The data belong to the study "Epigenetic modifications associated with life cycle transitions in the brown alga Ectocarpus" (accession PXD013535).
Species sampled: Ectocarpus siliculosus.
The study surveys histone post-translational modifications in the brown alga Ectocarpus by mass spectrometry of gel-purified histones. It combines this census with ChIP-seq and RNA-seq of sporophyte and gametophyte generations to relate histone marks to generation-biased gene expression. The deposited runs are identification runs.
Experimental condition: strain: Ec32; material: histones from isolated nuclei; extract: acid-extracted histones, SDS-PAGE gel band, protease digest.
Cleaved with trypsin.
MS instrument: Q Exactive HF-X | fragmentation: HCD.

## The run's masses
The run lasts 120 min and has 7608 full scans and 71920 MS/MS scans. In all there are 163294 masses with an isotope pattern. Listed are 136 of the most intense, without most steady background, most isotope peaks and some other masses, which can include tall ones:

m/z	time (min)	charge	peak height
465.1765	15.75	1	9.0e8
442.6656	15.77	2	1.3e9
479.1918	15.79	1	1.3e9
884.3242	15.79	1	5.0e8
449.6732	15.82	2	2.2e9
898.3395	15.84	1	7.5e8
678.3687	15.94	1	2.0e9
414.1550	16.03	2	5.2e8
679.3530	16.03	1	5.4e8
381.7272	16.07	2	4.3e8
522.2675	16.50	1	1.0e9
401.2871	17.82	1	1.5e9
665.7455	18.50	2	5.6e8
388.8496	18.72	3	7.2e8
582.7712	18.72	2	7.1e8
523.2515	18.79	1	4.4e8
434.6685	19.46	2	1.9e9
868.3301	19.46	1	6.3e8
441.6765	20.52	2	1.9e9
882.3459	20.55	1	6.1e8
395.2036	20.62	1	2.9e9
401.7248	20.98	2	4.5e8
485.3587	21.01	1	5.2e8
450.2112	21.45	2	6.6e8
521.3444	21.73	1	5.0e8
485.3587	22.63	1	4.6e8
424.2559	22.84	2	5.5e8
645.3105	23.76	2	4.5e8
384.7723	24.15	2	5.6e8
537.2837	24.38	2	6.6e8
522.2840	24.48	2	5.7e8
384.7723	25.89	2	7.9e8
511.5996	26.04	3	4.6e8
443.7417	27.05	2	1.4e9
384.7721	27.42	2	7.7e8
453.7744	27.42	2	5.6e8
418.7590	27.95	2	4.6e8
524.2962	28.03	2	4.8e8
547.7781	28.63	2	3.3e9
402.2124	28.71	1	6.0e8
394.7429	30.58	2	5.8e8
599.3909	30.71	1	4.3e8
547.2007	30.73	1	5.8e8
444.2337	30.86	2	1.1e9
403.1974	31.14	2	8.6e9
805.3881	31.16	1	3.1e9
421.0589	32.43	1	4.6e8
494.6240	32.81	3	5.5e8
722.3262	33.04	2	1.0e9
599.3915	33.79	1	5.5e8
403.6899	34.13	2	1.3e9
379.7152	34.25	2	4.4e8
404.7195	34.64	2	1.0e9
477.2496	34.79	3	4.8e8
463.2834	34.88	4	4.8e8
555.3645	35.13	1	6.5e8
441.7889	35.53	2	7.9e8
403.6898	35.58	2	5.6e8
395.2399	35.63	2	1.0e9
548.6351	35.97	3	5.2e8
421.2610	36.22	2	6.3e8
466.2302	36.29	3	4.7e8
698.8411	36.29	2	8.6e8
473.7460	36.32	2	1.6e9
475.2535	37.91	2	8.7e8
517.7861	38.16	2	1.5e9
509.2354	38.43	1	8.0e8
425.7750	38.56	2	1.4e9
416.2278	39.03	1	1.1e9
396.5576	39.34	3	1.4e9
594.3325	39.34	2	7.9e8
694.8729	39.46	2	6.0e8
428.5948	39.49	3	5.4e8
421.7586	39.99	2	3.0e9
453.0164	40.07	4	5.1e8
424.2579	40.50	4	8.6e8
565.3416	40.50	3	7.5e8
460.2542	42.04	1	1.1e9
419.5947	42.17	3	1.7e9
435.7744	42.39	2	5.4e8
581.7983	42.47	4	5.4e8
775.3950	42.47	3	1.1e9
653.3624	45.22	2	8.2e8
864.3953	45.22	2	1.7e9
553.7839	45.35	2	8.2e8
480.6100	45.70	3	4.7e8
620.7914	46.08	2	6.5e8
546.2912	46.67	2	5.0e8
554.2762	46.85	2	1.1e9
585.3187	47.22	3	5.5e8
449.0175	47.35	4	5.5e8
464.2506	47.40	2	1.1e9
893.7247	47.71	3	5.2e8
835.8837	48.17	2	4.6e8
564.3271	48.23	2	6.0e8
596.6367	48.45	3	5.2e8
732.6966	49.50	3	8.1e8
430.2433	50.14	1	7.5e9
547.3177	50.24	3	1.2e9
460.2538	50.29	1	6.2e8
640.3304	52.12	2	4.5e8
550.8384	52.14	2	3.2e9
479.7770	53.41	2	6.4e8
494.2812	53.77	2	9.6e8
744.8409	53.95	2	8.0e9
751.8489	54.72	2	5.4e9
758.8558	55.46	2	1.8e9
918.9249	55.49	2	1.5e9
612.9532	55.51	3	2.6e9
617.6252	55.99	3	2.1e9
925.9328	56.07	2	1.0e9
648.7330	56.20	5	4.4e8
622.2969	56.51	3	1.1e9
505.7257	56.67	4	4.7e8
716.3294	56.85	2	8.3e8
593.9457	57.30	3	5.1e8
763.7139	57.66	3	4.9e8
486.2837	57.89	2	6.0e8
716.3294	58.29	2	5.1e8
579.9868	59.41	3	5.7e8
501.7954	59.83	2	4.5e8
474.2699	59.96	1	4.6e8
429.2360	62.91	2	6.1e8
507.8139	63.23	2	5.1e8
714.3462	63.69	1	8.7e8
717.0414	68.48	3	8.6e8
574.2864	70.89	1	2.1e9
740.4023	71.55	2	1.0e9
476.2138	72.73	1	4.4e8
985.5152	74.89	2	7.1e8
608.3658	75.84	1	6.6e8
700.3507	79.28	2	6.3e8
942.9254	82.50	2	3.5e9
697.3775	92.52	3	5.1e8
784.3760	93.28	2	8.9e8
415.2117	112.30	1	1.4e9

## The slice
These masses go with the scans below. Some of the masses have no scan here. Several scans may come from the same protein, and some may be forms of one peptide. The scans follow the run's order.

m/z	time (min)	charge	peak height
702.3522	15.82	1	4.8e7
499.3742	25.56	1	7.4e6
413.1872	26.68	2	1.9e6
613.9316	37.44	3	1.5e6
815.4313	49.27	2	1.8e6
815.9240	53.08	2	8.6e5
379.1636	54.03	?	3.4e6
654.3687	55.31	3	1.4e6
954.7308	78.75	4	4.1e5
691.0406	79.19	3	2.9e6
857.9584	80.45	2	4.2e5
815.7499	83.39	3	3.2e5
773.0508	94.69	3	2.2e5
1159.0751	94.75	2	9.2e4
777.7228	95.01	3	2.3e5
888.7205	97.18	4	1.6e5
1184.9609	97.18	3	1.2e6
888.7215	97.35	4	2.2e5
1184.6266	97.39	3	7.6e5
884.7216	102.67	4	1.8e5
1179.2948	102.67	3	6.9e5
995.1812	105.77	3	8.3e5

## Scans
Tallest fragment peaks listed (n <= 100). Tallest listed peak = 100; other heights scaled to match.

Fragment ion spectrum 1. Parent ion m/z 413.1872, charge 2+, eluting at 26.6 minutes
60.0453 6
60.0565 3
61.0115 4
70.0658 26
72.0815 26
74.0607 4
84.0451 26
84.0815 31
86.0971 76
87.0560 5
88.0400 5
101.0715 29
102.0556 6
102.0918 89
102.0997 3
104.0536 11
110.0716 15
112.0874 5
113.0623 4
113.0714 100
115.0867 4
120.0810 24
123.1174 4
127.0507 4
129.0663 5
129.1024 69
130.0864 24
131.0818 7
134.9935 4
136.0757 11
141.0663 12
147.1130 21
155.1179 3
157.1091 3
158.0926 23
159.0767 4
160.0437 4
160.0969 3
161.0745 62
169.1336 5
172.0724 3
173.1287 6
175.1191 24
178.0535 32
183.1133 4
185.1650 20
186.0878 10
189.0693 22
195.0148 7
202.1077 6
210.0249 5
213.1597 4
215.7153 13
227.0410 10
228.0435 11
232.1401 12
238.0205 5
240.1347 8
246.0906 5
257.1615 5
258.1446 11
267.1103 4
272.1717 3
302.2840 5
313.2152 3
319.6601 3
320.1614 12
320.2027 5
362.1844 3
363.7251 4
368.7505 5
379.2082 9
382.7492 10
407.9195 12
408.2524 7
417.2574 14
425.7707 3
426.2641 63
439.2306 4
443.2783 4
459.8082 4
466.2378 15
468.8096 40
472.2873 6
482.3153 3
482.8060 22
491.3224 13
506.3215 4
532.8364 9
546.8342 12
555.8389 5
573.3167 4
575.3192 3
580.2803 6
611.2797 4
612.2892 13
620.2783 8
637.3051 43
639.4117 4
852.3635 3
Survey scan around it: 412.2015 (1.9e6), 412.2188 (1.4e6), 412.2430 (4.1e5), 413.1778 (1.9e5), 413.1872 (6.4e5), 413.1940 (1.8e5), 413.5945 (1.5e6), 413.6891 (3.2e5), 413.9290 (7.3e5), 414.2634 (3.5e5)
Candidates: {"GMGNSFGR": "99%"}
From: chorismate synthase (Esi_0031_0082, D8LKW5)
Fragment ions: imm(S) (60.05) | imm(N) (87.06) | imm(M) (104.05) | imm(R-NH3) (112.09) | imm(F) (120.08) | y1-H2O+ (157.11) | y1-NH3+ (158.09) | a2+ (161.07) | y1+ (175.12) | b2+ (189.07) | y2+ (232.14) | b3+ (246.09) | y3-NH3+ (362.18) | y3+ (379.21) | y4+ (466.24) | y5+ (580.28) | y6-NH3+ (620.28) | y6+ (637.31)

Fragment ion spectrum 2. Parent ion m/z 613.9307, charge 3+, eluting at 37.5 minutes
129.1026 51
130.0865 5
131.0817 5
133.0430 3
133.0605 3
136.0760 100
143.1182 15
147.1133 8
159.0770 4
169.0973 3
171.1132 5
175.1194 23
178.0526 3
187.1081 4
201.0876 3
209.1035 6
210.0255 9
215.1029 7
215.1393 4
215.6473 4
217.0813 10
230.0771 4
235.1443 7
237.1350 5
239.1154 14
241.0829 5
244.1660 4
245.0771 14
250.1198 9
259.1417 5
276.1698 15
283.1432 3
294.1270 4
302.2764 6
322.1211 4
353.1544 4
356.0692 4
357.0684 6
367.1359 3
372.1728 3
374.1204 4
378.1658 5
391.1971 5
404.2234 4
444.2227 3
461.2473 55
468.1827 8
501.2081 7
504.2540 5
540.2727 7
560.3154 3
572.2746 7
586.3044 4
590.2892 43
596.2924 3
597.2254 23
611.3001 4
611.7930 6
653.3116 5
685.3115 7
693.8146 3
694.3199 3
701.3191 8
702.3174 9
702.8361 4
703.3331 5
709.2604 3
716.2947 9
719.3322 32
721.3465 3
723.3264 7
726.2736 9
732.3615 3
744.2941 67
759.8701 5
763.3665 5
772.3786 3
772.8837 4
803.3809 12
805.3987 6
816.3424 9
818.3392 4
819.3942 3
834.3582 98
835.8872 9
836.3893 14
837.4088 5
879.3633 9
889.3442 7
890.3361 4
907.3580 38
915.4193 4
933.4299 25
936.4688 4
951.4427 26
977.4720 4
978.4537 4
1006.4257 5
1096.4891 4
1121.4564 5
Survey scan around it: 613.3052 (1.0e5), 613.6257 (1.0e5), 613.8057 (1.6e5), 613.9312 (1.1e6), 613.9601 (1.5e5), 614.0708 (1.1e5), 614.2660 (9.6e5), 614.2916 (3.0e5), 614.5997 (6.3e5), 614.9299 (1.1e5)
Candidates: {"THNDEFYVDEEGQTR": "99%"}
From: chorismate synthase (Esi_0031_0082, D8LKW5)
Fragment ions: imm(Y) (136.08) | y1+ (175.12) | internal VD-CO (187.11) | internal VD (215.10) | internal DE-CO (217.08) | internal ND (230.08) | b2+ (239.12) | internal DE (245.08) | y2-NH3+ (259.14) | y2+ (276.17) | b3+ (353.15) | internal HND (367.14) | internal DEE (374.12) | internal YVD (378.17) | y3+ (404.22) | y4-NH3+ (444.22) | y4+ (461.25) | b4+ (468.18) | y5-H2O+ (572.27) | y5+ (590.29) | b5+ (597.23) | y6-H2O+ (701.32) | a6+ (716.29) | y6+ (719.33) | b6+ (744.29) | y7-H2O+ (816.34) | y7+ (834.36) | a7+ (879.36) | b7-H2O+ (889.34) | b7-NH3+ (890.34) | b7+ (907.36) | y8-H2O+ (915.42) | y8+ (933.43) | b8+ (1006.43) | y9+ (1096.49) | b9+ (1121.46)

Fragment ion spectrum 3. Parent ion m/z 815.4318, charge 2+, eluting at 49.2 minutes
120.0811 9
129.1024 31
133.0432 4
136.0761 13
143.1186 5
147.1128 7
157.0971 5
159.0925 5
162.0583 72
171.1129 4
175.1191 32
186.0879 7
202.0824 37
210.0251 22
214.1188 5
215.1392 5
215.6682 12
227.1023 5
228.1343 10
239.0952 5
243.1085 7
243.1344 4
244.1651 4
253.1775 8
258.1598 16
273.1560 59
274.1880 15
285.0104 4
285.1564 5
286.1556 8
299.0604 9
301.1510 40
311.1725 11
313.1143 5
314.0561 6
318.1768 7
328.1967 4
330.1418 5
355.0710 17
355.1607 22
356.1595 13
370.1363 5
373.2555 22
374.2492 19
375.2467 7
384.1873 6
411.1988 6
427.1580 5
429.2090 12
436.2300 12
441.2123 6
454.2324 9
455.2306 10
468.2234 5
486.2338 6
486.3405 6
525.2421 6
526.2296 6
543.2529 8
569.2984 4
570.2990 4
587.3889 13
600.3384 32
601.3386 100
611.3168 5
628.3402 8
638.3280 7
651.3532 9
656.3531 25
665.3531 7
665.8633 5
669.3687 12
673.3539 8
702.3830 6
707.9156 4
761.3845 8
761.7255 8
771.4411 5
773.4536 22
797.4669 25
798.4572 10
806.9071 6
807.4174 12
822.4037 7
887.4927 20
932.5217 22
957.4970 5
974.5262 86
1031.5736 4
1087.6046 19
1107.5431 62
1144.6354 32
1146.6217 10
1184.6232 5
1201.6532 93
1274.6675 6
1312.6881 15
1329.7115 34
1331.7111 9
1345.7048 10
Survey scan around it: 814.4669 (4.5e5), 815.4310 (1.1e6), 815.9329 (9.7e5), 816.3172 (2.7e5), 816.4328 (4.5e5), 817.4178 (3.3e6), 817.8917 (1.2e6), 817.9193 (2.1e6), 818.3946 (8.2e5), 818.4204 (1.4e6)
Candidates: {"SGGVQGGISNGETIVVR": "99%"}
From: chorismate synthase (Esi_0031_0082, D8LKW5)
Fragment ions: internal GV-CO (129.10) | internal GI-CO (143.12) | internal GV (157.10) | internal GI (171.11) | y1+ (175.12) | internal QG (186.09) | b3+ (202.08) | internal GGV (214.12) | internal TI (215.14) | internal VQ (228.13) | internal QGG (243.11) | a4+ (273.16) | y2+ (274.19) | internal GVQ (285.16) | b4+ (301.15) | y3+ (373.26) | b5-H2O+ (411.20) | b5+ (429.21) | b6-H2O+ (468.22) | b6+ (486.23) | y4+ (486.34) | b7-H2O+ (525.24) | b7-NH3+ (526.23) | b7+ (543.25) | y5+ (587.39) | b8-H2O+ (638.33) | y13-H2O++ (656.35) | y13++ (665.35) | y7+ (773.45) | y8+ (887.49) | y9-NH3+ (957.50) | y9+ (974.53) | y10+ (1087.60) | y11+ (1144.64) | y12-NH3+ (1184.62) | y12+ (1201.65) | y13-NH3+ (1312.69) | y13+ (1329.71)

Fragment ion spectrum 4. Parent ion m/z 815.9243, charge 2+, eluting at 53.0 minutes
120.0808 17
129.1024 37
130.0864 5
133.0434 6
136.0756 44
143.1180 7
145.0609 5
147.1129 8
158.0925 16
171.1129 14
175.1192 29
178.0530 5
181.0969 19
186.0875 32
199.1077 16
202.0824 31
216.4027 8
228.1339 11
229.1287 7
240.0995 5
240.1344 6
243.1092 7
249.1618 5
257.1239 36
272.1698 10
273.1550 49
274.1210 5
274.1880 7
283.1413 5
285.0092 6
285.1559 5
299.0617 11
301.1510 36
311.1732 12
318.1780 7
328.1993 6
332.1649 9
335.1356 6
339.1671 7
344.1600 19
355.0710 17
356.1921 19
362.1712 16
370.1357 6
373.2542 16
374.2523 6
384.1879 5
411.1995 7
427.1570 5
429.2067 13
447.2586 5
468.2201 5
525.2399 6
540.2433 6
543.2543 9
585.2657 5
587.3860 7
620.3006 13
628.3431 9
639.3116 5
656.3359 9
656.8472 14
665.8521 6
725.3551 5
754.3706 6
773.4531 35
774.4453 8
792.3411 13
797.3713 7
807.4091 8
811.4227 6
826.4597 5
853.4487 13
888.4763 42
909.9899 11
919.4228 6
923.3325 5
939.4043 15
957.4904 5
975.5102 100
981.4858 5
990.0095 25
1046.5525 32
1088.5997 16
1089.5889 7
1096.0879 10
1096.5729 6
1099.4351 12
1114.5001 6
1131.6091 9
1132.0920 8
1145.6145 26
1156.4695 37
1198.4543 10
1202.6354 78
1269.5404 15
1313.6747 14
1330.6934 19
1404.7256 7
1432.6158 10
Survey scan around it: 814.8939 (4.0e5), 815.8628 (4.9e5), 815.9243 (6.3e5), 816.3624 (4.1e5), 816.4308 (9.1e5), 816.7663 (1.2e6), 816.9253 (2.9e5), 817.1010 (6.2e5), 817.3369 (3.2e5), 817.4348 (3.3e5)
Compared with scan 3, this peptide measures about 0.99 Da heavier. Recurring here: scan 3's b4+, b5+, b7+, y1+, y2+, y3+, y5+ and y7+. Moved by the same mass: scan 3's y8+ to 888.48, y9+ to 975.51, y10+ to 1088.60, y11+ to 1145.61, y12+ to 1202.64.
Candidates: {"SGGVQGGISN(deam)GETIVVR": "99%"}
From: chorismate synthase (Esi_0031_0082, D8LKW5)
Fragment ions: internal GI-CO (143.12) | b2+ (145.06) | y1-NH3+ (158.09) | internal GI (171.11) | y1+ (175.12) | internal QG (186.09) | b3+ (202.08) | internal VQ (228.13) | internal QGG (243.11) | a4+ (273.16) | y2+ (274.19) | b4-H2O+ (283.14) | internal GVQ (285.16) | b4+ (301.15) | internal QGGI (356.19) | y3+ (373.25) | b5-H2O+ (411.20) | b5+ (429.21) | b6-H2O+ (468.22) | b7-H2O+ (525.24) | b7+ (543.25) | y5+ (587.39) | a8+ (628.34) | b8-NH3+ (639.31) | b8+ (656.34) | y13-H2O++ (656.85) | y13++ (665.85) | b9-H2O+ (725.36) | y7+ (773.45) | parent-NH3++ (807.41) | y8+ (888.48) | y9-H2O+ (957.49) | y9+ (975.51) | y10+ (1088.60) | y11+ (1145.61) | y12+ (1202.64) | y13-NH3+ (1313.67) | y13+ (1330.69)

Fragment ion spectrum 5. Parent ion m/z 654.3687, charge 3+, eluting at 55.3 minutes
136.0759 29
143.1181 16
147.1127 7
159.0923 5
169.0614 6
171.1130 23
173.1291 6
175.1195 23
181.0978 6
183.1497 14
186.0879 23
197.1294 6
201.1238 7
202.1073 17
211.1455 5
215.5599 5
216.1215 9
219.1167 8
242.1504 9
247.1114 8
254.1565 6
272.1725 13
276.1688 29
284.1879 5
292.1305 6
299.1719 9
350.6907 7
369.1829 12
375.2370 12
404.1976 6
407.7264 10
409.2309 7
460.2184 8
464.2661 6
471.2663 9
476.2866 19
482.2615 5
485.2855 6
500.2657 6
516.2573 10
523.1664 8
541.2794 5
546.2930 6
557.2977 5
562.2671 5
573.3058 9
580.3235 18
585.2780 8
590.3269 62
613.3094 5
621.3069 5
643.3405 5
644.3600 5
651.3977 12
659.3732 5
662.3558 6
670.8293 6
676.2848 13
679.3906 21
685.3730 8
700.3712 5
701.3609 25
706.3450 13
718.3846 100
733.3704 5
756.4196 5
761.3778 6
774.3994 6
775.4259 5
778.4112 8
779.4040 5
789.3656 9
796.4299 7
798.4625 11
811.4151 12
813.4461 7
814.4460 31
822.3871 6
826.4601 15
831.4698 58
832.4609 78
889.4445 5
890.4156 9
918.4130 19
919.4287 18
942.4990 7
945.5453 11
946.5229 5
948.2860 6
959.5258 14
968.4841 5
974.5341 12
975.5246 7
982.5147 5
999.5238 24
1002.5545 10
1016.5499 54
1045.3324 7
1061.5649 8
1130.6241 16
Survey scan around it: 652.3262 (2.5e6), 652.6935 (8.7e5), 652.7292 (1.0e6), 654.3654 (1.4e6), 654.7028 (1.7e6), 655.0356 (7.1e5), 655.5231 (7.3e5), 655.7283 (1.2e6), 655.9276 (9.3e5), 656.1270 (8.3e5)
Candidates: {"VAFKPTSTIGQLQNTVTR": "99%"}
From: chorismate synthase (Esi_0031_0082, D8LKW5)
Fragment ions: a2+ (143.12) | b2+ (171.11) | internal TV-CO (173.13) | y1+ (175.12) | internal GQ (186.09) | internal TV (201.12) | internal QL (242.15) | b5++ (272.17) | y2+ (276.17) | internal IGQ (299.17) | y6-H2O++ (350.69) | y3+ (375.24) | b8-H2O++ (407.73) | b9-H2O++ (464.27) | y8-H2O++ (471.27) | y4+ (476.29) | y9-NH3++ (500.27) | b11-NH3++ (557.30) | y5-NH3+ (573.31) | y5+ (590.33) | y6-H2O+ (700.37) | y6-NH3+ (701.36) | y6+ (718.38) | b8-H2O+ (814.45) | y7+ (831.47) | b8+ (832.46) | y8-NH3+ (942.50) | b9+ (945.55) | y8+ (959.53) | y9-NH3+ (999.52) | b10+ (1002.55) | y9+ (1016.55) | b11+ (1130.62)

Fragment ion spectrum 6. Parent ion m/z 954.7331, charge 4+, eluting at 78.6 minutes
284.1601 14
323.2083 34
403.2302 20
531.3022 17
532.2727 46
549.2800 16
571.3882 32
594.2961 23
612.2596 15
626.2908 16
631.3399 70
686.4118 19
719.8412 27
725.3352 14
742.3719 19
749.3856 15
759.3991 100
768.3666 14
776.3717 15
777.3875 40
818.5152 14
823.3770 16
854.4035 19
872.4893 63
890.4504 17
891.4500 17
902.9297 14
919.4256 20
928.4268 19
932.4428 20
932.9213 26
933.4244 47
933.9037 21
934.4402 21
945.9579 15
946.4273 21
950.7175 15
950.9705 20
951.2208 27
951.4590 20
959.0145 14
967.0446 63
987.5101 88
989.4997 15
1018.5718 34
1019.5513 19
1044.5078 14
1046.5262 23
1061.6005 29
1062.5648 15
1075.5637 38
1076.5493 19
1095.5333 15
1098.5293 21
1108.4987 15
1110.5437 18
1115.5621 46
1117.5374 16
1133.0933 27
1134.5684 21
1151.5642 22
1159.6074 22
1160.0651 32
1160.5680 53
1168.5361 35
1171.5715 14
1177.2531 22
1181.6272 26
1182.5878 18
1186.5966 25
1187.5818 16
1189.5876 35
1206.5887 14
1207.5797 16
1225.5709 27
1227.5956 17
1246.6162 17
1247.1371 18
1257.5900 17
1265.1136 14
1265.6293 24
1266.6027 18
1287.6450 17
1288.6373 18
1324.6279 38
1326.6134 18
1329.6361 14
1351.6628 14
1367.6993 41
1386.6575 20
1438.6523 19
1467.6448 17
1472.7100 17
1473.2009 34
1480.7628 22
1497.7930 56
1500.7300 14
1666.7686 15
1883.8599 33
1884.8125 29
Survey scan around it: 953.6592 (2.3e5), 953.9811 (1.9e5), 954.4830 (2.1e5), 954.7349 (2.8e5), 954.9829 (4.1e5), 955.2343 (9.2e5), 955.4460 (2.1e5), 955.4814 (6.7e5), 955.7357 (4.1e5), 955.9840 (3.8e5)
Candidates: {"ISTWGESHGGGVGVNLDGC(cam)PPKIPLTAQDIQVELDR": "90%"}
From: chorismate synthase (Esi_0031_0082, D8LKW5)
Fragment ions: b3-H2O+ (284.16) | internal PPK (323.21) | y3+ (403.23) | y4+ (532.27) | y9-H2O++ (549.28) | y5+ (631.34) | b15++ (719.84) | y6-NH3+ (742.37) | y13++ (749.39) | y6+ (759.40) | b16++ (776.37) | y7+ (872.49) | b19-H2O++ (933.42) | b19-NH3++ (933.90) | y17++ (967.04) | y8+ (987.51) | y19++ (1075.56) | b32+++ (1095.53) | y9-NH3+ (1098.53) | y9+ (1115.56) | y20++ (1133.09) | b23-NH3++ (1151.56) | b23++ (1160.07) | b23++ iso1 (1160.57) | b12+ (1168.54) | y10+ (1186.60) | b13+ (1225.57) | b25++ (1265.11) | y11+ (1287.65) | y11+ iso1 (1288.64) | b14+ (1324.63) | b15+ (1438.65) | b29++ (1472.71) | b29++ iso1 (1473.20) | y13-NH3+ (1480.76) | y13+ (1497.79) | b17+ (1666.77) | b19+ (1883.86)

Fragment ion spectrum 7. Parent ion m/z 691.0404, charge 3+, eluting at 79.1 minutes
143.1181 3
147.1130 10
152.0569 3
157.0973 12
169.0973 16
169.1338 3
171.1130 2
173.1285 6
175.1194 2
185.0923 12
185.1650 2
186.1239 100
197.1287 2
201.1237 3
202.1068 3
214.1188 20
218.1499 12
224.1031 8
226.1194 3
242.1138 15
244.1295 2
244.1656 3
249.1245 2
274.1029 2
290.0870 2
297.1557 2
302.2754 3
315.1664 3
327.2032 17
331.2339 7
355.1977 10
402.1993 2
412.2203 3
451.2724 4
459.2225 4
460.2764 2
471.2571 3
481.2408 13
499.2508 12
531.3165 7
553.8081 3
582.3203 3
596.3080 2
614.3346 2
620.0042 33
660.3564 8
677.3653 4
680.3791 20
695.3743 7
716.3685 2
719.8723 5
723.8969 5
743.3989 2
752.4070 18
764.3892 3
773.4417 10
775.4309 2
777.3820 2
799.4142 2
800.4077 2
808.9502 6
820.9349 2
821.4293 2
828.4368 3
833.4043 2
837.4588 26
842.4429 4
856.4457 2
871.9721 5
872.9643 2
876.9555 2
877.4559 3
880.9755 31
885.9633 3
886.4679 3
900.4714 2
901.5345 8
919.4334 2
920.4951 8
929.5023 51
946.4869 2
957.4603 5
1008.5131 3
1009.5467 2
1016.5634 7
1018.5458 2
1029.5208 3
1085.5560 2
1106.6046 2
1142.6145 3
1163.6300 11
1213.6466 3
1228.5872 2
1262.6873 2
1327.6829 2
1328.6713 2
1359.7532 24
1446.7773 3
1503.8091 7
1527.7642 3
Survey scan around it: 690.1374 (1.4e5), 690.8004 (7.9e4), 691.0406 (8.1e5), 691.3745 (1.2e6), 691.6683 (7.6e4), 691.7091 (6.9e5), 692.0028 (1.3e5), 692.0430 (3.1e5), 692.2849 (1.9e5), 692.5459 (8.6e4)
Candidates: {"NVPSGLGSPVFDKLEAELAK": "99%"}
From: chorismate synthase (Esi_0031_0082, D8LKW5)
Fragment ions: internal GL-CO (143.12) | y1+ (147.11) | internal PS-CO (157.10) | internal VP-CO (169.13) | internal GL (171.11) | internal PS (185.09) | a2+ (186.12) | internal VP (197.13) | y2-NH3+ (201.12) | b2+ (214.12) | y2+ (218.15) | internal PSG-H2O (224.10) | internal PSG (242.11) | internal DK (244.13) | internal SGLG (315.17) | y3+ (331.23) | internal PSGL (355.20) | internal PSGLG (412.22) | y8++ (451.27) | internal PVFD (459.22) | y4+ (460.28) | internal PSGLGS (499.25) | y5+ (531.32) | y10++ (582.32) | y18+++ (620.00) | y6+ (660.36) | y12++ (680.38) | y13++ (723.90) | y14-H2O++ (743.40) | y14++ (752.41) | y7+ (773.44) | y15++ (808.95) | y16++ (837.46) | y17-H2O++ (871.97) | y17++ (880.98) | y8+ (901.53) | y18-H2O++ (920.50) | y18++ (929.50) | y9+ (1016.56) | y10+ (1163.63) | y12+ (1359.75) | y13+ (1446.78) | y14+ (1503.81)

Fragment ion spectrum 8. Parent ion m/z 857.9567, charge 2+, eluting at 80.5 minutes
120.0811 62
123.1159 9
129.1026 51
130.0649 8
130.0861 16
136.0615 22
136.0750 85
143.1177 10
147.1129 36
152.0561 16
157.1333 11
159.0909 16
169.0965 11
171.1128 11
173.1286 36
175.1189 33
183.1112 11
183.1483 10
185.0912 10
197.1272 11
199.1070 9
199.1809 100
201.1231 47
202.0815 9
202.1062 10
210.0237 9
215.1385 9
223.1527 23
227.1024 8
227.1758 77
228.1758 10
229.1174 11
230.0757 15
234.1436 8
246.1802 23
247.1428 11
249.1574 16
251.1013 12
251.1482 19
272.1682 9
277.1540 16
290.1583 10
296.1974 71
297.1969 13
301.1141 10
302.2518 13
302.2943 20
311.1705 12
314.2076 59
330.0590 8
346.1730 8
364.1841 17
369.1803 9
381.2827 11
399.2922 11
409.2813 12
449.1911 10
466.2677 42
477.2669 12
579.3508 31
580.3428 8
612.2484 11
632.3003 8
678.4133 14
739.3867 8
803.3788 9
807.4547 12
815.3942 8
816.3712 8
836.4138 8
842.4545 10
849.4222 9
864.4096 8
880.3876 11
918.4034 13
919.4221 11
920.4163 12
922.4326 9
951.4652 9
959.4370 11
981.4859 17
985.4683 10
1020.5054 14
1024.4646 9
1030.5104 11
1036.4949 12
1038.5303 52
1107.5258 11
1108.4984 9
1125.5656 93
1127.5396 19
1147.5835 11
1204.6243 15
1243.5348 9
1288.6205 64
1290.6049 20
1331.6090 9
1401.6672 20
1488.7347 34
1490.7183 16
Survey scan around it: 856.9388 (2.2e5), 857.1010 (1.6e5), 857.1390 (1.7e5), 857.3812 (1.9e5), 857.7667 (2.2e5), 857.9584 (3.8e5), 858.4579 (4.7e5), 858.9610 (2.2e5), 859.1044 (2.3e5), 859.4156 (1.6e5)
Candidates: {"LLSLYSGC(pam)EVLGYVK": "75%"}
From: chorismate synthase (Esi_0031_0082, D8LKW5), if the peptide is right
Fragment ions: y1-H2O+ (129.10) | y1-NH3+ (130.09) | imm(Y) (136.08) | internal LG-CO (143.12) | y1+ (147.11) | internal LG (171.11) | internal LS-CO (173.13) | internal LS-H2O (183.11) | a2+ (199.18) | internal LS (201.12) | b2+ (227.18) | internal EV (229.12) | y2+ (246.18) | internal YS (251.10) | internal LY (277.15) | b3-H2O+ (296.20) | b3+ (314.21) | internal SLY (364.18) | b4-H2O+ (409.28) | y4+ (466.27) | y5+ (579.35) | y6+ (678.41) | y7+ (807.45) | y9-H2O+ (1020.51) | y9+ (1038.53) | y10+ (1125.57) | y11+ (1288.62) | y13+ (1488.73)

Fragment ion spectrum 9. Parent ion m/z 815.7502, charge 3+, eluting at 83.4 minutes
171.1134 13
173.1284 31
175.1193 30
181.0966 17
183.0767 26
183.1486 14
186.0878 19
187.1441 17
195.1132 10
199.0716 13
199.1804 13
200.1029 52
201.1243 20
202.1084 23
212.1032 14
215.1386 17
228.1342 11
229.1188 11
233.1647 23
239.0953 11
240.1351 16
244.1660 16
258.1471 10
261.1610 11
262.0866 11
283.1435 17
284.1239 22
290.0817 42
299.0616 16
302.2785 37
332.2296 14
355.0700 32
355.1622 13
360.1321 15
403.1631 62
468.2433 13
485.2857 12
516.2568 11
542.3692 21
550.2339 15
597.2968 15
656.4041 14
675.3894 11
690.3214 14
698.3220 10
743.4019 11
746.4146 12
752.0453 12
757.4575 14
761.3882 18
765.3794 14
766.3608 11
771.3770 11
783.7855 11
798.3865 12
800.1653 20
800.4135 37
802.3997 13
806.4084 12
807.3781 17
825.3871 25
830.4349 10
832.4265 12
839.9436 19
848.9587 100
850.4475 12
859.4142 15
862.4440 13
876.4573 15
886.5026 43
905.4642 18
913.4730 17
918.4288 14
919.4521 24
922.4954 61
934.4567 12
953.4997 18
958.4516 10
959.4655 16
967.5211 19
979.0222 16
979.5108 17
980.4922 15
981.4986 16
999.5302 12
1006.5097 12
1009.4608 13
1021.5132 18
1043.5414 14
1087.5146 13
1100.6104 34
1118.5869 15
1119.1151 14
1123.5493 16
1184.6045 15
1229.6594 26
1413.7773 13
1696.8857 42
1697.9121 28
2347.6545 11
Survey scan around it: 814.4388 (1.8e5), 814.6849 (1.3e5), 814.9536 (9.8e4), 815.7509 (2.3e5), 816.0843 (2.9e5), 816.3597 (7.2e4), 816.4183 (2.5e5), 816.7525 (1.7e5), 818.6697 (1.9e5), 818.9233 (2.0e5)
Candidates: {"AQC(cam)ELFPADALETLETNPLGKK": "99%"}
From: chorismate synthase (Esi_0031_0082, D8LKW5)
Fragment ions: b2-NH3+ (183.08) | b2+ (200.10) | internal PAD (284.12) | y3+ (332.23) | internal PADA (355.16) | b3+ (360.13) | internal C(cam)EL (403.16) | internal PADAL (468.24) | y5+ (542.37) | internal C(cam)ELF (550.23) | y6+ (656.40) | y7+ (757.46) | y16-H2O++ (839.94) | y16++ (848.96) | y8+ (886.50) | y17-H2O++ (913.47) | y17++ (922.50) | y18++ (979.02) | y19++ (1043.54) | y10+ (1100.61) | y11+ (1229.66) | y13+ (1413.78) | y16+ (1696.89)

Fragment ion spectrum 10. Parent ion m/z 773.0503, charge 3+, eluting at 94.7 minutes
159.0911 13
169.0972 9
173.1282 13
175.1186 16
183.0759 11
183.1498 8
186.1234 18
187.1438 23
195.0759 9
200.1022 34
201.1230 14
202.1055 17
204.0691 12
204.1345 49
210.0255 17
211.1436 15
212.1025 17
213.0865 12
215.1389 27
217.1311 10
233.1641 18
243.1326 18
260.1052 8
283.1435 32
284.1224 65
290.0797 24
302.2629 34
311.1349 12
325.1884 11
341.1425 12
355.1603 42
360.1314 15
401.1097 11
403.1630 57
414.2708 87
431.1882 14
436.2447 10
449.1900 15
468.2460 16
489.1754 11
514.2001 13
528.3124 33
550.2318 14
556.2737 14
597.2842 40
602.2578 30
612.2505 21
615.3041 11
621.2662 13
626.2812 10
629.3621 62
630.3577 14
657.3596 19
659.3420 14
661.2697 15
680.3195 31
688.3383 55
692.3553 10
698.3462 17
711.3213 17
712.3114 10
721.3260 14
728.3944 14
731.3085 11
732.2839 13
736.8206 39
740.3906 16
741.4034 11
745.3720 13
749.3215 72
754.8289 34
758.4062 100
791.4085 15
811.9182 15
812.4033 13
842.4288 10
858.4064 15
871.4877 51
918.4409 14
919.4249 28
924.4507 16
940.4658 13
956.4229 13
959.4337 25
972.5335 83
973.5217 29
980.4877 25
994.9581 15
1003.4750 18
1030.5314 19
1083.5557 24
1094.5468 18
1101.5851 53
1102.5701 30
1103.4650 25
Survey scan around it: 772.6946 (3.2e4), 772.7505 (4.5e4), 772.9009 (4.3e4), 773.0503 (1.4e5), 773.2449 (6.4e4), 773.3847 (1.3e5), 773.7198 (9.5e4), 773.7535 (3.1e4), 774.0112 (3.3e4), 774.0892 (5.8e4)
Compared with scan 9, the neutral mass is about 128.10 Da lighter. Recurring here: scan 9's b2+ and b3+. Shifted by that mass: that scan's y3+ to 204.13 (y2+ here), y5+ to 414.27 (y4+ here), y6+ to 528.31 (y5+ here), y7+ to 629.36 (y6+ here), y8+ to 758.41 (y7+ here).
Candidates: {"AQC(cam)ELFPADALETLETNPLGK": "99%"}
From: chorismate synthase (Esi_0031_0082, D8LKW5)
Fragment ions: b2-NH3+ (183.08) | y2-H2O+ (186.12) | b2+ (200.10) | y2+ (204.13) | internal PAD (284.12) | internal NPL (325.19) | internal PADA (355.16) | b3+ (360.13) | internal C(cam)EL (403.16) | y4+ (414.27) | internal FPAD (431.19) | y8++ (436.24) | internal PADAL (468.25) | b4+ (489.18) | y5+ (528.31) | internal C(cam)ELF (550.23) | internal PADALE (597.28) | b5+ (602.26) | y6+ (629.36) | y13-NH3++ (692.36) | b6-H2O+ (731.31) | y7-H2O+ (740.39) | b6+ (749.32) | y7+ (758.41) | y8+ (871.49) | y9+ (972.53) | y10-H2O+ (1083.56) | y10+ (1101.59) | b10+ (1103.47)

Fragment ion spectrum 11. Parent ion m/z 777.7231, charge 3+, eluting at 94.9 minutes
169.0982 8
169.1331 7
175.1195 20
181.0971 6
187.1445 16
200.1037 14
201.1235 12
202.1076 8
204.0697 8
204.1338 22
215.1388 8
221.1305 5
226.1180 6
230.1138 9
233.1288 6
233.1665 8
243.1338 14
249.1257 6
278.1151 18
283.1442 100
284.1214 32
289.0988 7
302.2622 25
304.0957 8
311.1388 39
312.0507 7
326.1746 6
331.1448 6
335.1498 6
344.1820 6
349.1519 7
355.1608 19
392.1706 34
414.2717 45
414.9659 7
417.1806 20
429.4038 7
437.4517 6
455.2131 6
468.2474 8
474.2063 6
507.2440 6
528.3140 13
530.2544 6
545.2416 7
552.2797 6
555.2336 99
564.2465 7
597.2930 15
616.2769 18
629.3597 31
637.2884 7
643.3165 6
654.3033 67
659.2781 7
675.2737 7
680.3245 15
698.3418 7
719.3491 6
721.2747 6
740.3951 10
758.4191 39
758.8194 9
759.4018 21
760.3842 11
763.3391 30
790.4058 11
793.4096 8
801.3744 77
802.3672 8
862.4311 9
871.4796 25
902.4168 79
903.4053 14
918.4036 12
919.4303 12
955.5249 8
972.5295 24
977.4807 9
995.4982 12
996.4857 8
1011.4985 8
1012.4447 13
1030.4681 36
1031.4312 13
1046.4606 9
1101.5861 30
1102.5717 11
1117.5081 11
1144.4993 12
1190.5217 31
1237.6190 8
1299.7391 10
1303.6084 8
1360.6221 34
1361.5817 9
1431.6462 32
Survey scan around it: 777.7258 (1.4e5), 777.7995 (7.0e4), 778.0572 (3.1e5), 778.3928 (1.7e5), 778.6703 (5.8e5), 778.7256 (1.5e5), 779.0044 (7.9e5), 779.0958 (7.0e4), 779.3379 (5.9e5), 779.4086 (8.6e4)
Against scan 10, this peptide measures about 14.02 Da heavier. Recurring here: scan 10's y2+, y4+, y5+, y6+, y7+, y8+, y9+ and y10+. Shifted by that mass: scan 10's b5+ to 616.28, b6+ to 763.34, b10+ to 1117.51.
Candidates: {"AQC(pam)ELFPADALETLETNPLGK": "70%"}
From: chorismate synthase (Esi_0031_0082, D8LKW5), if the peptide is right
Fragment ions: b2+ (200.10) | y2+ (204.13) | y4+ (414.27) | y5+ (528.31) | b5+ (616.28) | y6+ (629.36) | y7-H2O+ (740.40) | y7+ (758.42) | b6+ (763.34) | y8+ (871.48) | y9-NH3+ (955.52) | y9+ (972.53) | b9+ (1046.46) | y10+ (1101.59) | b10+ (1117.51)

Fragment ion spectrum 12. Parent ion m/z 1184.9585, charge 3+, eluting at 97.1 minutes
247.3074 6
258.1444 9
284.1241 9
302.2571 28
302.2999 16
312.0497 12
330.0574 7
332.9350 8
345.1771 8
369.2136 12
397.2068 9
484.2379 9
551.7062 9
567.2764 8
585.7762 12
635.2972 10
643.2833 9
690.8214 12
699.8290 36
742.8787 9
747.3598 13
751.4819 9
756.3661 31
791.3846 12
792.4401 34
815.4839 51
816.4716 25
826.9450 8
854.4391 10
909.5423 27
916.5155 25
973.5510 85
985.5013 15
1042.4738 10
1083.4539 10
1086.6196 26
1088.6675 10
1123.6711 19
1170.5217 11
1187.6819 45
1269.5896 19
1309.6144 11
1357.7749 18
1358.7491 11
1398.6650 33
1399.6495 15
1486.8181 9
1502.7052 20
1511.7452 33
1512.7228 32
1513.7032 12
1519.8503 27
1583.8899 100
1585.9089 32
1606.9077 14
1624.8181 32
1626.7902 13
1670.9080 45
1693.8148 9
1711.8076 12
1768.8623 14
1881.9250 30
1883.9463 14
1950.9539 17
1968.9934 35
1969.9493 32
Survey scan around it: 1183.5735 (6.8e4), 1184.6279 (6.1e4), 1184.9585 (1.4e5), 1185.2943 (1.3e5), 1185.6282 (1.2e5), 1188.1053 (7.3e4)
Candidates: {"ITTPRNEDDQVEILSGLSPEGLTLGTPIAM(ox)LVR via the M+1 peak": "99%"}
From: chorismate synthase (Esi_0031_0082, D8LKW5)
Fragment ions: internal LSG (258.14) | internal PEG (284.12) | internal SGLS (345.18) | internal LGTP (369.21) | internal PEGL (397.21) | b10++ (585.78) | b11++ (635.30) | b12-H2O++ (690.82) | b12++ (699.83) | b13-H2O++ (747.36) | y7-CH4SO+ (751.48) | b13++ (756.37) | y15++ (792.44) | y7+ (815.48) | y16-H2O++ (826.95) | y9-CH4SO+ (909.54) | y8+ (916.52) | y9+ (973.55) | b9+ (1042.47) | y10+ (1086.62) | y11-CH4SO+ (1123.67) | b10+ (1170.52) | y11+ (1187.68) | b11+ (1269.59) | y13+ (1357.77) | b12+ (1398.67) | y14+ (1486.82) | b13+ (1511.75) | y15+ (1583.89) | y16-CH4SO+ (1606.91) | b14+ (1624.82) | y16+ (1670.91) | b15-H2O+ (1693.81) | b15+ (1711.81) | b16+ (1768.86) | b17+ (1881.93) | b18-H2O+ (1950.95) | b18+ (1968.99)

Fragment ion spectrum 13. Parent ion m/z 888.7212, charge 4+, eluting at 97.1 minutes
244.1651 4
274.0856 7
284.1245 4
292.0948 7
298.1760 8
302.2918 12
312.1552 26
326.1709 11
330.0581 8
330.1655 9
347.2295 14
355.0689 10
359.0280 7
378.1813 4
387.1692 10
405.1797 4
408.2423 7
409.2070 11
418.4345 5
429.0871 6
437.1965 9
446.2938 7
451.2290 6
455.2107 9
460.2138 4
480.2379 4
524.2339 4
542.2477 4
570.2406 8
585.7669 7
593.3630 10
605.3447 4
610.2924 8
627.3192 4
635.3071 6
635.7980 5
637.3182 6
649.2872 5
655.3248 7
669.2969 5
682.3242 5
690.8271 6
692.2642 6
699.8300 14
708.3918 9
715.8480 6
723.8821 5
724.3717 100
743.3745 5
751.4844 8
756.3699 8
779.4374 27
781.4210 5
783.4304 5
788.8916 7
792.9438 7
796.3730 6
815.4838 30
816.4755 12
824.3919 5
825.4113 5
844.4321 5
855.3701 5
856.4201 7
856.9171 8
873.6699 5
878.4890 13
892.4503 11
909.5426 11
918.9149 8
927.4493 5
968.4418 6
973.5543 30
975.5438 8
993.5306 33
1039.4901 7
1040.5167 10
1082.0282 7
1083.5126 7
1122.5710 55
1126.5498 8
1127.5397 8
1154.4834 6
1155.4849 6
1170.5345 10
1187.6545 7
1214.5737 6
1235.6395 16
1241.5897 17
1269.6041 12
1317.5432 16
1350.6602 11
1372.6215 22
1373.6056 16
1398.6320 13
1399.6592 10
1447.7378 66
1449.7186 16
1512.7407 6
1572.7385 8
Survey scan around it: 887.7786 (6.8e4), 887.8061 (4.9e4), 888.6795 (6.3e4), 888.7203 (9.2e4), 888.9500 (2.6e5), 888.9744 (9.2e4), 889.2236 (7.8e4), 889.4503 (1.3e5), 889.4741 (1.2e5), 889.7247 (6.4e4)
Candidates: {"ITTPRNEDDQVEILSGLSPEGLTLGTPIAM(ox)LVR": "90%"}
From: chorismate synthase (Esi_0031_0082, D8LKW5)
Fragment ions: b3-H2O+ (298.18) | y7++ (408.24) | b10++ (585.77) | y5+ (605.34) | b11++ (635.31) | b12-H2O++ (690.83) | b12++ (699.83) | y7-CH4SO+ (751.48) | b13++ (756.37) | y15-H2O++ (783.43) | y7+ (815.48) | b15++ (856.42) | b15++ iso1 (856.92) | y9-CH4SO+ (909.54) | b8+ (927.45) | y9+ (973.55) | b21++ (1126.55) | b10+ (1170.53) | b11+ (1269.60) | b12+ (1398.63)

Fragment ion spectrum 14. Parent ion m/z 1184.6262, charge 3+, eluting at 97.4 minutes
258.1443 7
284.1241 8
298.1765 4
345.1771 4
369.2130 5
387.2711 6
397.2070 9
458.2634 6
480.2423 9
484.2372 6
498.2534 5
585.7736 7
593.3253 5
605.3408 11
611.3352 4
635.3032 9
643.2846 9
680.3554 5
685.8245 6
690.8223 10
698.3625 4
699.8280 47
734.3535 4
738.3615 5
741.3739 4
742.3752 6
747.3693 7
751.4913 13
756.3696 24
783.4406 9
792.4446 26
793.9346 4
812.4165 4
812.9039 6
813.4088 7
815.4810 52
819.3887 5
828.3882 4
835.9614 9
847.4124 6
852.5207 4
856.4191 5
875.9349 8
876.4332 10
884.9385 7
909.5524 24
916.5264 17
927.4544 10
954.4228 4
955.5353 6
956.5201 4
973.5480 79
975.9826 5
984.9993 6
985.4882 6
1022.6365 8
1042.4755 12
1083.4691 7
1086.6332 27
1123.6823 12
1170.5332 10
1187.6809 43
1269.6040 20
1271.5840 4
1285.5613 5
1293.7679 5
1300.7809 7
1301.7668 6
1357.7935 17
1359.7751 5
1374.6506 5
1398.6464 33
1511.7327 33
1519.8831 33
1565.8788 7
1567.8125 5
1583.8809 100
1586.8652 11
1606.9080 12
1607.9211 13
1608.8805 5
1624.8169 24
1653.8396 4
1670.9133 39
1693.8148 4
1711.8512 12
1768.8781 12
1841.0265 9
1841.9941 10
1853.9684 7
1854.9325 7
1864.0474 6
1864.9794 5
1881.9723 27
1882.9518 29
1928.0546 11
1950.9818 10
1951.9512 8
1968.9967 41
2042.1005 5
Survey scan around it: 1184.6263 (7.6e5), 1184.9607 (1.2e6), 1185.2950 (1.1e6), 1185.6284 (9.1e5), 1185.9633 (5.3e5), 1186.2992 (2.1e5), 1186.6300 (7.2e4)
The same neutral mass as scan 13, at another charge and at about the same time. Recurring here: scan 13's b11++, b12+, b12++, b13++, b15++, y5+, y7+ and y9+.
Candidates: {"ITTPRNEDDQVEILSGLSPEGLTLGTPIAM(ox)LVR": "99%"}
From: chorismate synthase (Esi_0031_0082, D8LKW5)
Fragment ions: internal LSG (258.14) | internal PEG (284.12) | b3-H2O+ (298.18) | internal SGLS (345.18) | internal LGTP (369.21) | y3+ (387.27) | internal PEGL (397.21) | internal PEGLT (498.25) | b10++ (585.77) | y5+ (605.34) | internal PEGLTL (611.34) | b11++ (635.30) | b12-H2O++ (690.82) | b12++ (699.83) | b13-H2O++ (747.37) | b13++ (756.37) | y15-H2O++ (783.44) | y15++ (792.44) | b7+ (812.42) | b14++ (812.90) | b14++ iso1 (813.41) | y7+ (815.48) | y16++ (835.96) | b15++ (856.42) | b16-H2O++ (875.93) | b16-NH3++ (876.43) | b16++ (884.94) | y9-CH4SO+ (909.55) | y8+ (916.53) | b8+ (927.45) | y9-H2O+ (955.54) | y9-NH3+ (956.52) | y9+ (973.55) | b18-H2O++ (975.98) | b18++ (985.00) | y10-CH4SO+ (1022.64) | b9+ (1042.48) | y10+ (1086.63) | y11-CH4SO+ (1123.68) | b10+ (1170.53) | y11+ (1187.68) | b11+ (1269.60) | y13+ (1357.79) | b12+ (1398.65) | b13+ (1511.73) | y15-CH4SO+ (1519.88) | y15-H2O+ (1565.88) | y15+ (1583.88) | y16-CH4SO+ (1606.91) | y16-CH4SO+ iso1 (1607.92) | b14+ (1624.82) | y16+ (1670.91) | b15+ (1711.85) | b16+ (1768.88) | y18+ (1841.03) | a17+ (1853.97) | y19-CH4SO+ (1864.05) | b17+ (1881.97) | y19+ (1928.05) | b18-H2O+ (1950.98) | b18-NH3+ (1951.95) | b18+ (1969.00)

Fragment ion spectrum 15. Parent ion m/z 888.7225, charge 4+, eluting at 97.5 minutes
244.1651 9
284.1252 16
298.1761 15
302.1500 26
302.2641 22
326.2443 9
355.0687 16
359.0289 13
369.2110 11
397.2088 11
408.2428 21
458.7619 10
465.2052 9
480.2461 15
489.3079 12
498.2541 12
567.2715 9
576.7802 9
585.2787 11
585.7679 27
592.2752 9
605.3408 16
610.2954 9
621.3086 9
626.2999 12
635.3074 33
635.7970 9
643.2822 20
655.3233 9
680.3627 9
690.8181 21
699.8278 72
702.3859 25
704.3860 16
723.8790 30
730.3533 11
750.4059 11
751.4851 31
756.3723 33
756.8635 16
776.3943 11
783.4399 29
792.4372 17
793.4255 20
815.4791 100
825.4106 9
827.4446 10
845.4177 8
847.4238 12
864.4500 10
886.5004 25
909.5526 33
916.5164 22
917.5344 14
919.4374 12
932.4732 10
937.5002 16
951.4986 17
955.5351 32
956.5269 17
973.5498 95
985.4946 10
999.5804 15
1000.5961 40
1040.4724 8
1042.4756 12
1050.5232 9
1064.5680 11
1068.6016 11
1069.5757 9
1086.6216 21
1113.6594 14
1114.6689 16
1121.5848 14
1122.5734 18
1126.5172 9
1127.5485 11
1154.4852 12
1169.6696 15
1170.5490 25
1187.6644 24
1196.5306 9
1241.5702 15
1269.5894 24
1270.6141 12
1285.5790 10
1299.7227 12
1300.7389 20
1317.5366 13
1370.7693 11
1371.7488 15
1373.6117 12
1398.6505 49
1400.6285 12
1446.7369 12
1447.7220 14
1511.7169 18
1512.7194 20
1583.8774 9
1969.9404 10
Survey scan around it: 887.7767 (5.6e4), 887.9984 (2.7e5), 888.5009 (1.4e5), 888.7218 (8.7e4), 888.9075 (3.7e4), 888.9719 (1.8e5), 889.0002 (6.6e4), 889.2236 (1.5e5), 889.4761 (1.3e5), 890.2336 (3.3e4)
The same neutral mass as scan 14, at another charge and at about the same time. The peaks in common include scan 14's y5+, y7+, y8+, y9+, y10+, y11+, y15+ and y15++.
Candidates: {"ITTPRNEDDQVEILSGLSPEGLTLGTPIAM(ox)LVR": "90%"}
From: chorismate synthase (Esi_0031_0082, D8LKW5)
Fragment ions: internal PEG (284.13) | b3-H2O+ (298.18) | internal LGTP (369.21) | internal PEGL (397.21) | y7++ (408.24) | y8++ (458.76) | internal PEGLT (498.25) | b10++ (585.77) | y5+ (605.34) | b11-H2O++ (626.30) | b11++ (635.31) | b12-H2O++ (690.82) | b12++ (699.83) | b13++ (756.37) | y15-H2O++ (783.44) | y15++ (792.44) | y7+ (815.48) | y16-NH3++ (827.44) | b15-H2O++ (847.42) | y9-CH4SO+ (909.55) | y8+ (916.52) | b17-H2O++ (932.47) | y9-H2O+ (955.54) | y9-NH3+ (956.53) | y9+ (973.55) | b9+ (1042.48) | y21-H2O++ (1068.60) | y10+ (1086.62) | y11-H2O+ (1169.67) | b10+ (1170.55) | y11+ (1187.66) | b11+ (1269.59) | b12+ (1398.65) | b13+ (1511.72) | b13+ iso1 (1512.72) | y15+ (1583.88)

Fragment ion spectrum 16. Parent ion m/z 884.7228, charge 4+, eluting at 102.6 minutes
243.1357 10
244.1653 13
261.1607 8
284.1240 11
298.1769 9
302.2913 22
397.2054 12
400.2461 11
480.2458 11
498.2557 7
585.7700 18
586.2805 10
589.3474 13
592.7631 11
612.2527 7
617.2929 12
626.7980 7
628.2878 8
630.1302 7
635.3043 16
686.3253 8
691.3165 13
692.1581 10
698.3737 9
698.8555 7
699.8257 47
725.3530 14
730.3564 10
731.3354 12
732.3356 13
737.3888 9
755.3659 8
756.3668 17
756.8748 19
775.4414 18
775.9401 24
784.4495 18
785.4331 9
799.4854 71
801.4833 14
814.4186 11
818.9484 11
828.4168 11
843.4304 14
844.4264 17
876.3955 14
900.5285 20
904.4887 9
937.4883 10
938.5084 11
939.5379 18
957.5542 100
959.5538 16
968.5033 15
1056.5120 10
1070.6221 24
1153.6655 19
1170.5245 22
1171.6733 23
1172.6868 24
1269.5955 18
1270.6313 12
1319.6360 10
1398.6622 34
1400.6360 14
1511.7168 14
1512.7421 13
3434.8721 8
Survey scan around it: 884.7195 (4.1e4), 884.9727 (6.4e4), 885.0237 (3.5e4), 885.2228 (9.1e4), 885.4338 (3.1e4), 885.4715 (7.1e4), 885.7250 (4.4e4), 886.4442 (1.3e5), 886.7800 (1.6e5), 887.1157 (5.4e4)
Compared with scan 13, this peptide measures about 15.99 Da lighter. Recurring here: that scan's b10+, b10++, b11+, b11++, b12+, b12++ and b13++. Shifted by that mass, divided by the ion's charge: scan 13's y5+ to 589.35, y7+ to 799.49, y7++ to 400.25, y9+ to 957.55.
Candidates: {"ITTPRNEDDQVEILSGLSPEGLTLGTPIAMLVR": "90%"}
From: chorismate synthase (Esi_0031_0082, D8LKW5)
Fragment ions: internal PEG (284.12) | b3-H2O+ (298.18) | internal PEGL (397.21) | y7++ (400.25) | internal PEGLT (498.26) | b10++ (585.77) | y5+ (589.35) | b11-NH3++ (626.80) | b11++ (635.30) | b12-NH3++ (691.32) | b12++ (699.83) | b13++ (756.37) | b13++ iso1 (756.87) | y15-H2O++ (775.44) | y15-NH3++ (775.94) | y15++ (784.45) | y7+ (799.49) | y16-H2O++ (818.95) | y8+ (900.53) | y18-NH3++ (904.49) | y9-H2O+ (939.54) | y9+ (957.55) | y10+ (1070.62) | y11-H2O+ (1153.67) | b10+ (1170.52) | y11+ (1171.67) | y11+ iso1 (1172.69) | b11+ (1269.60) | b12+ (1398.66) | b13+ (1511.72)

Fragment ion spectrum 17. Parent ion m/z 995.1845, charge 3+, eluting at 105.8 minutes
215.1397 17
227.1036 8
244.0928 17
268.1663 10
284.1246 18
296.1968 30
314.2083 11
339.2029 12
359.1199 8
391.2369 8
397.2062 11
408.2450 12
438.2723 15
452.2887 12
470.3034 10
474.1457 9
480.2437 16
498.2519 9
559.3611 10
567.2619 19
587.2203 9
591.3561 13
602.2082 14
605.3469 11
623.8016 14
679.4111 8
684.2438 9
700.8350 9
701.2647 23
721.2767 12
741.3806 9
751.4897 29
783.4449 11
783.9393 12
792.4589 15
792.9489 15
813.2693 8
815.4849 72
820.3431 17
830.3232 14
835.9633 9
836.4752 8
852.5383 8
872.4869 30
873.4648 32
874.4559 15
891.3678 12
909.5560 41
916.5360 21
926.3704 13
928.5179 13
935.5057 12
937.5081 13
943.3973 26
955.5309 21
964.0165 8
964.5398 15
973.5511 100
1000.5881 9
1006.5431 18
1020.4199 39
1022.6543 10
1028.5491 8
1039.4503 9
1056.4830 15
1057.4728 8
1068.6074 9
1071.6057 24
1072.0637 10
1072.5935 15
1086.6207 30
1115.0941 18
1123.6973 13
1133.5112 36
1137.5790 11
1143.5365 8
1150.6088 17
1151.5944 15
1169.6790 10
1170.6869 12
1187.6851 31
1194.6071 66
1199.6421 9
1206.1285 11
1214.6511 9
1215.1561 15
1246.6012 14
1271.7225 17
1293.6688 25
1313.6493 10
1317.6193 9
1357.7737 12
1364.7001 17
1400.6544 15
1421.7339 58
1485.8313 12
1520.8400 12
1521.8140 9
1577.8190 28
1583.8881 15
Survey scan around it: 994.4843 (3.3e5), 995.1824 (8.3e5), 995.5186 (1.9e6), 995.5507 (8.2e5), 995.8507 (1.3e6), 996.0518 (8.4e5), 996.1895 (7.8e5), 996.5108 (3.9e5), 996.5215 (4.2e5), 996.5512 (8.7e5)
Compared with scan 13, the neutral mass is about 568.32 Da lighter. Shared peaks include scan 13's y5+, y7+, y7++ and y9+. Shifted by that mass: that scan's b8+ to 359.12 (b3+ here), b10+ to 602.21 (b5+ here), b11+ to 701.26 (b6+ here), b12+ to 830.32 (b7+ here).
Candidates: {"NEDDQVEILSGLSPEGLTLGTPIAM(ox)LVR": "99%"}
From: chorismate synthase (Esi_0031_0082, D8LKW5)
Fragment ions: b2+ (244.09) | internal PEG (284.12) | internal ILS-H2O (296.20) | internal ILS (314.21) | b3+ (359.12) | internal PEGL (397.21) | y7++ (408.25) | b4+ (474.15) | b5+ (602.21) | y5+ (605.35) | b6-NH3+ (684.24) | b6+ (701.26) | y7-CH4SO+ (751.49) | y15-H2O++ (783.44) | y15-NH3++ (783.94) | y15++ (792.46) | y7+ (815.48) | b7+ (830.32) | y16++ (835.96) | y8-CH4SO+ (852.54) | y9-CH4SO+ (909.56) | y8+ (916.54) | b8-NH3+ (926.37) | b8+ (943.40) | y9-H2O+ (955.53) | y19++ (964.54) | y9+ (973.55) | b9-NH3+ (1039.45) | b9+ (1056.48) | y10-H2O+ (1068.61) | y10+ (1086.62) | b10+ (1143.54) | y11-H2O+ (1169.68) | y11-H2O+ iso1 (1170.69) | y11+ (1187.69) | y13+ (1357.77) | b13+ (1400.65) | y15+ (1583.89)

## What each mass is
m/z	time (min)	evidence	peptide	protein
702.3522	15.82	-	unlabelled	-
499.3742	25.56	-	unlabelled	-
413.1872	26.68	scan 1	GMGNSFGR	chorismate synthase (D8LKW5)
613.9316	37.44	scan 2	THNDEFYVDEEGQTR	chorismate synthase (D8LKW5)
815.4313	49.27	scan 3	SGGVQGGISNGETIVVR	chorismate synthase (D8LKW5)
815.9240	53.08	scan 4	SGGVQGGISN(deam)GETIVVR	chorismate synthase (D8LKW5)
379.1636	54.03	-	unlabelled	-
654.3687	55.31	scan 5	VAFKPTSTIGQLQNTVTR	chorismate synthase (D8LKW5)
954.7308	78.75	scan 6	ISTWGESHGGGVGVNLDGC(cam)PPKIPLTAQDIQVELDR	chorismate synthase (D8LKW5)
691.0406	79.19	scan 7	NVPSGLGSPVFDKLEAELAK	chorismate synthase (D8LKW5)
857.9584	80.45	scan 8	LLSLYSGC(pam)EVLGYVK (uncertain)	chorismate synthase (D8LKW5), if the peptide is right
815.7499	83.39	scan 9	AQC(cam)ELFPADALETLETNPLGKK	chorismate synthase (D8LKW5)
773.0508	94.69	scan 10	AQC(cam)ELFPADALETLETNPLGK	chorismate synthase (D8LKW5)
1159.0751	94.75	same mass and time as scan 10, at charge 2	AQC(cam)ELFPADALETLETNPLGK	chorismate synthase (D8LKW5)
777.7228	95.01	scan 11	AQC(pam)ELFPADALETLETNPLGK (uncertain)	chorismate synthase (D8LKW5), if the peptide is right
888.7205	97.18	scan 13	ITTPRNEDDQVEILSGLSPEGLTLGTPIAM(ox)LVR	chorismate synthase (D8LKW5)
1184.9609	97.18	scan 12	ITTPRNEDDQVEILSGLSPEGLTLGTPIAM(ox)LVR via the M+1 peak	chorismate synthase (D8LKW5)
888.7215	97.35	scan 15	ITTPRNEDDQVEILSGLSPEGLTLGTPIAM(ox)LVR	chorismate synthase (D8LKW5)
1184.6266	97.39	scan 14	ITTPRNEDDQVEILSGLSPEGLTLGTPIAM(ox)LVR	chorismate synthase (D8LKW5)
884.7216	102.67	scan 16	ITTPRNEDDQVEILSGLSPEGLTLGTPIAMLVR	chorismate synthase (D8LKW5)
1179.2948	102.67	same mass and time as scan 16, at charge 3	ITTPRNEDDQVEILSGLSPEGLTLGTPIAMLVR	chorismate synthase (D8LKW5)
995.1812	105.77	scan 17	NEDDQVEILSGLSPEGLTLGTPIAM(ox)LVR	chorismate synthase (D8LKW5)

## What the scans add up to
- Scans 1, 2, 3, 4, 5, 6, 7, 9, 10, 12, 13, 14, 15, 16 and 17: 10 peptides of chorismate synthase (Esi_0031_0082, D8LKW5). These scans cover residues 43-50, 54-89, 97-129, 261-280, 306-320, 326-360 and 402-423 of its 437 residues. Scans 8 and 11 may belong here too.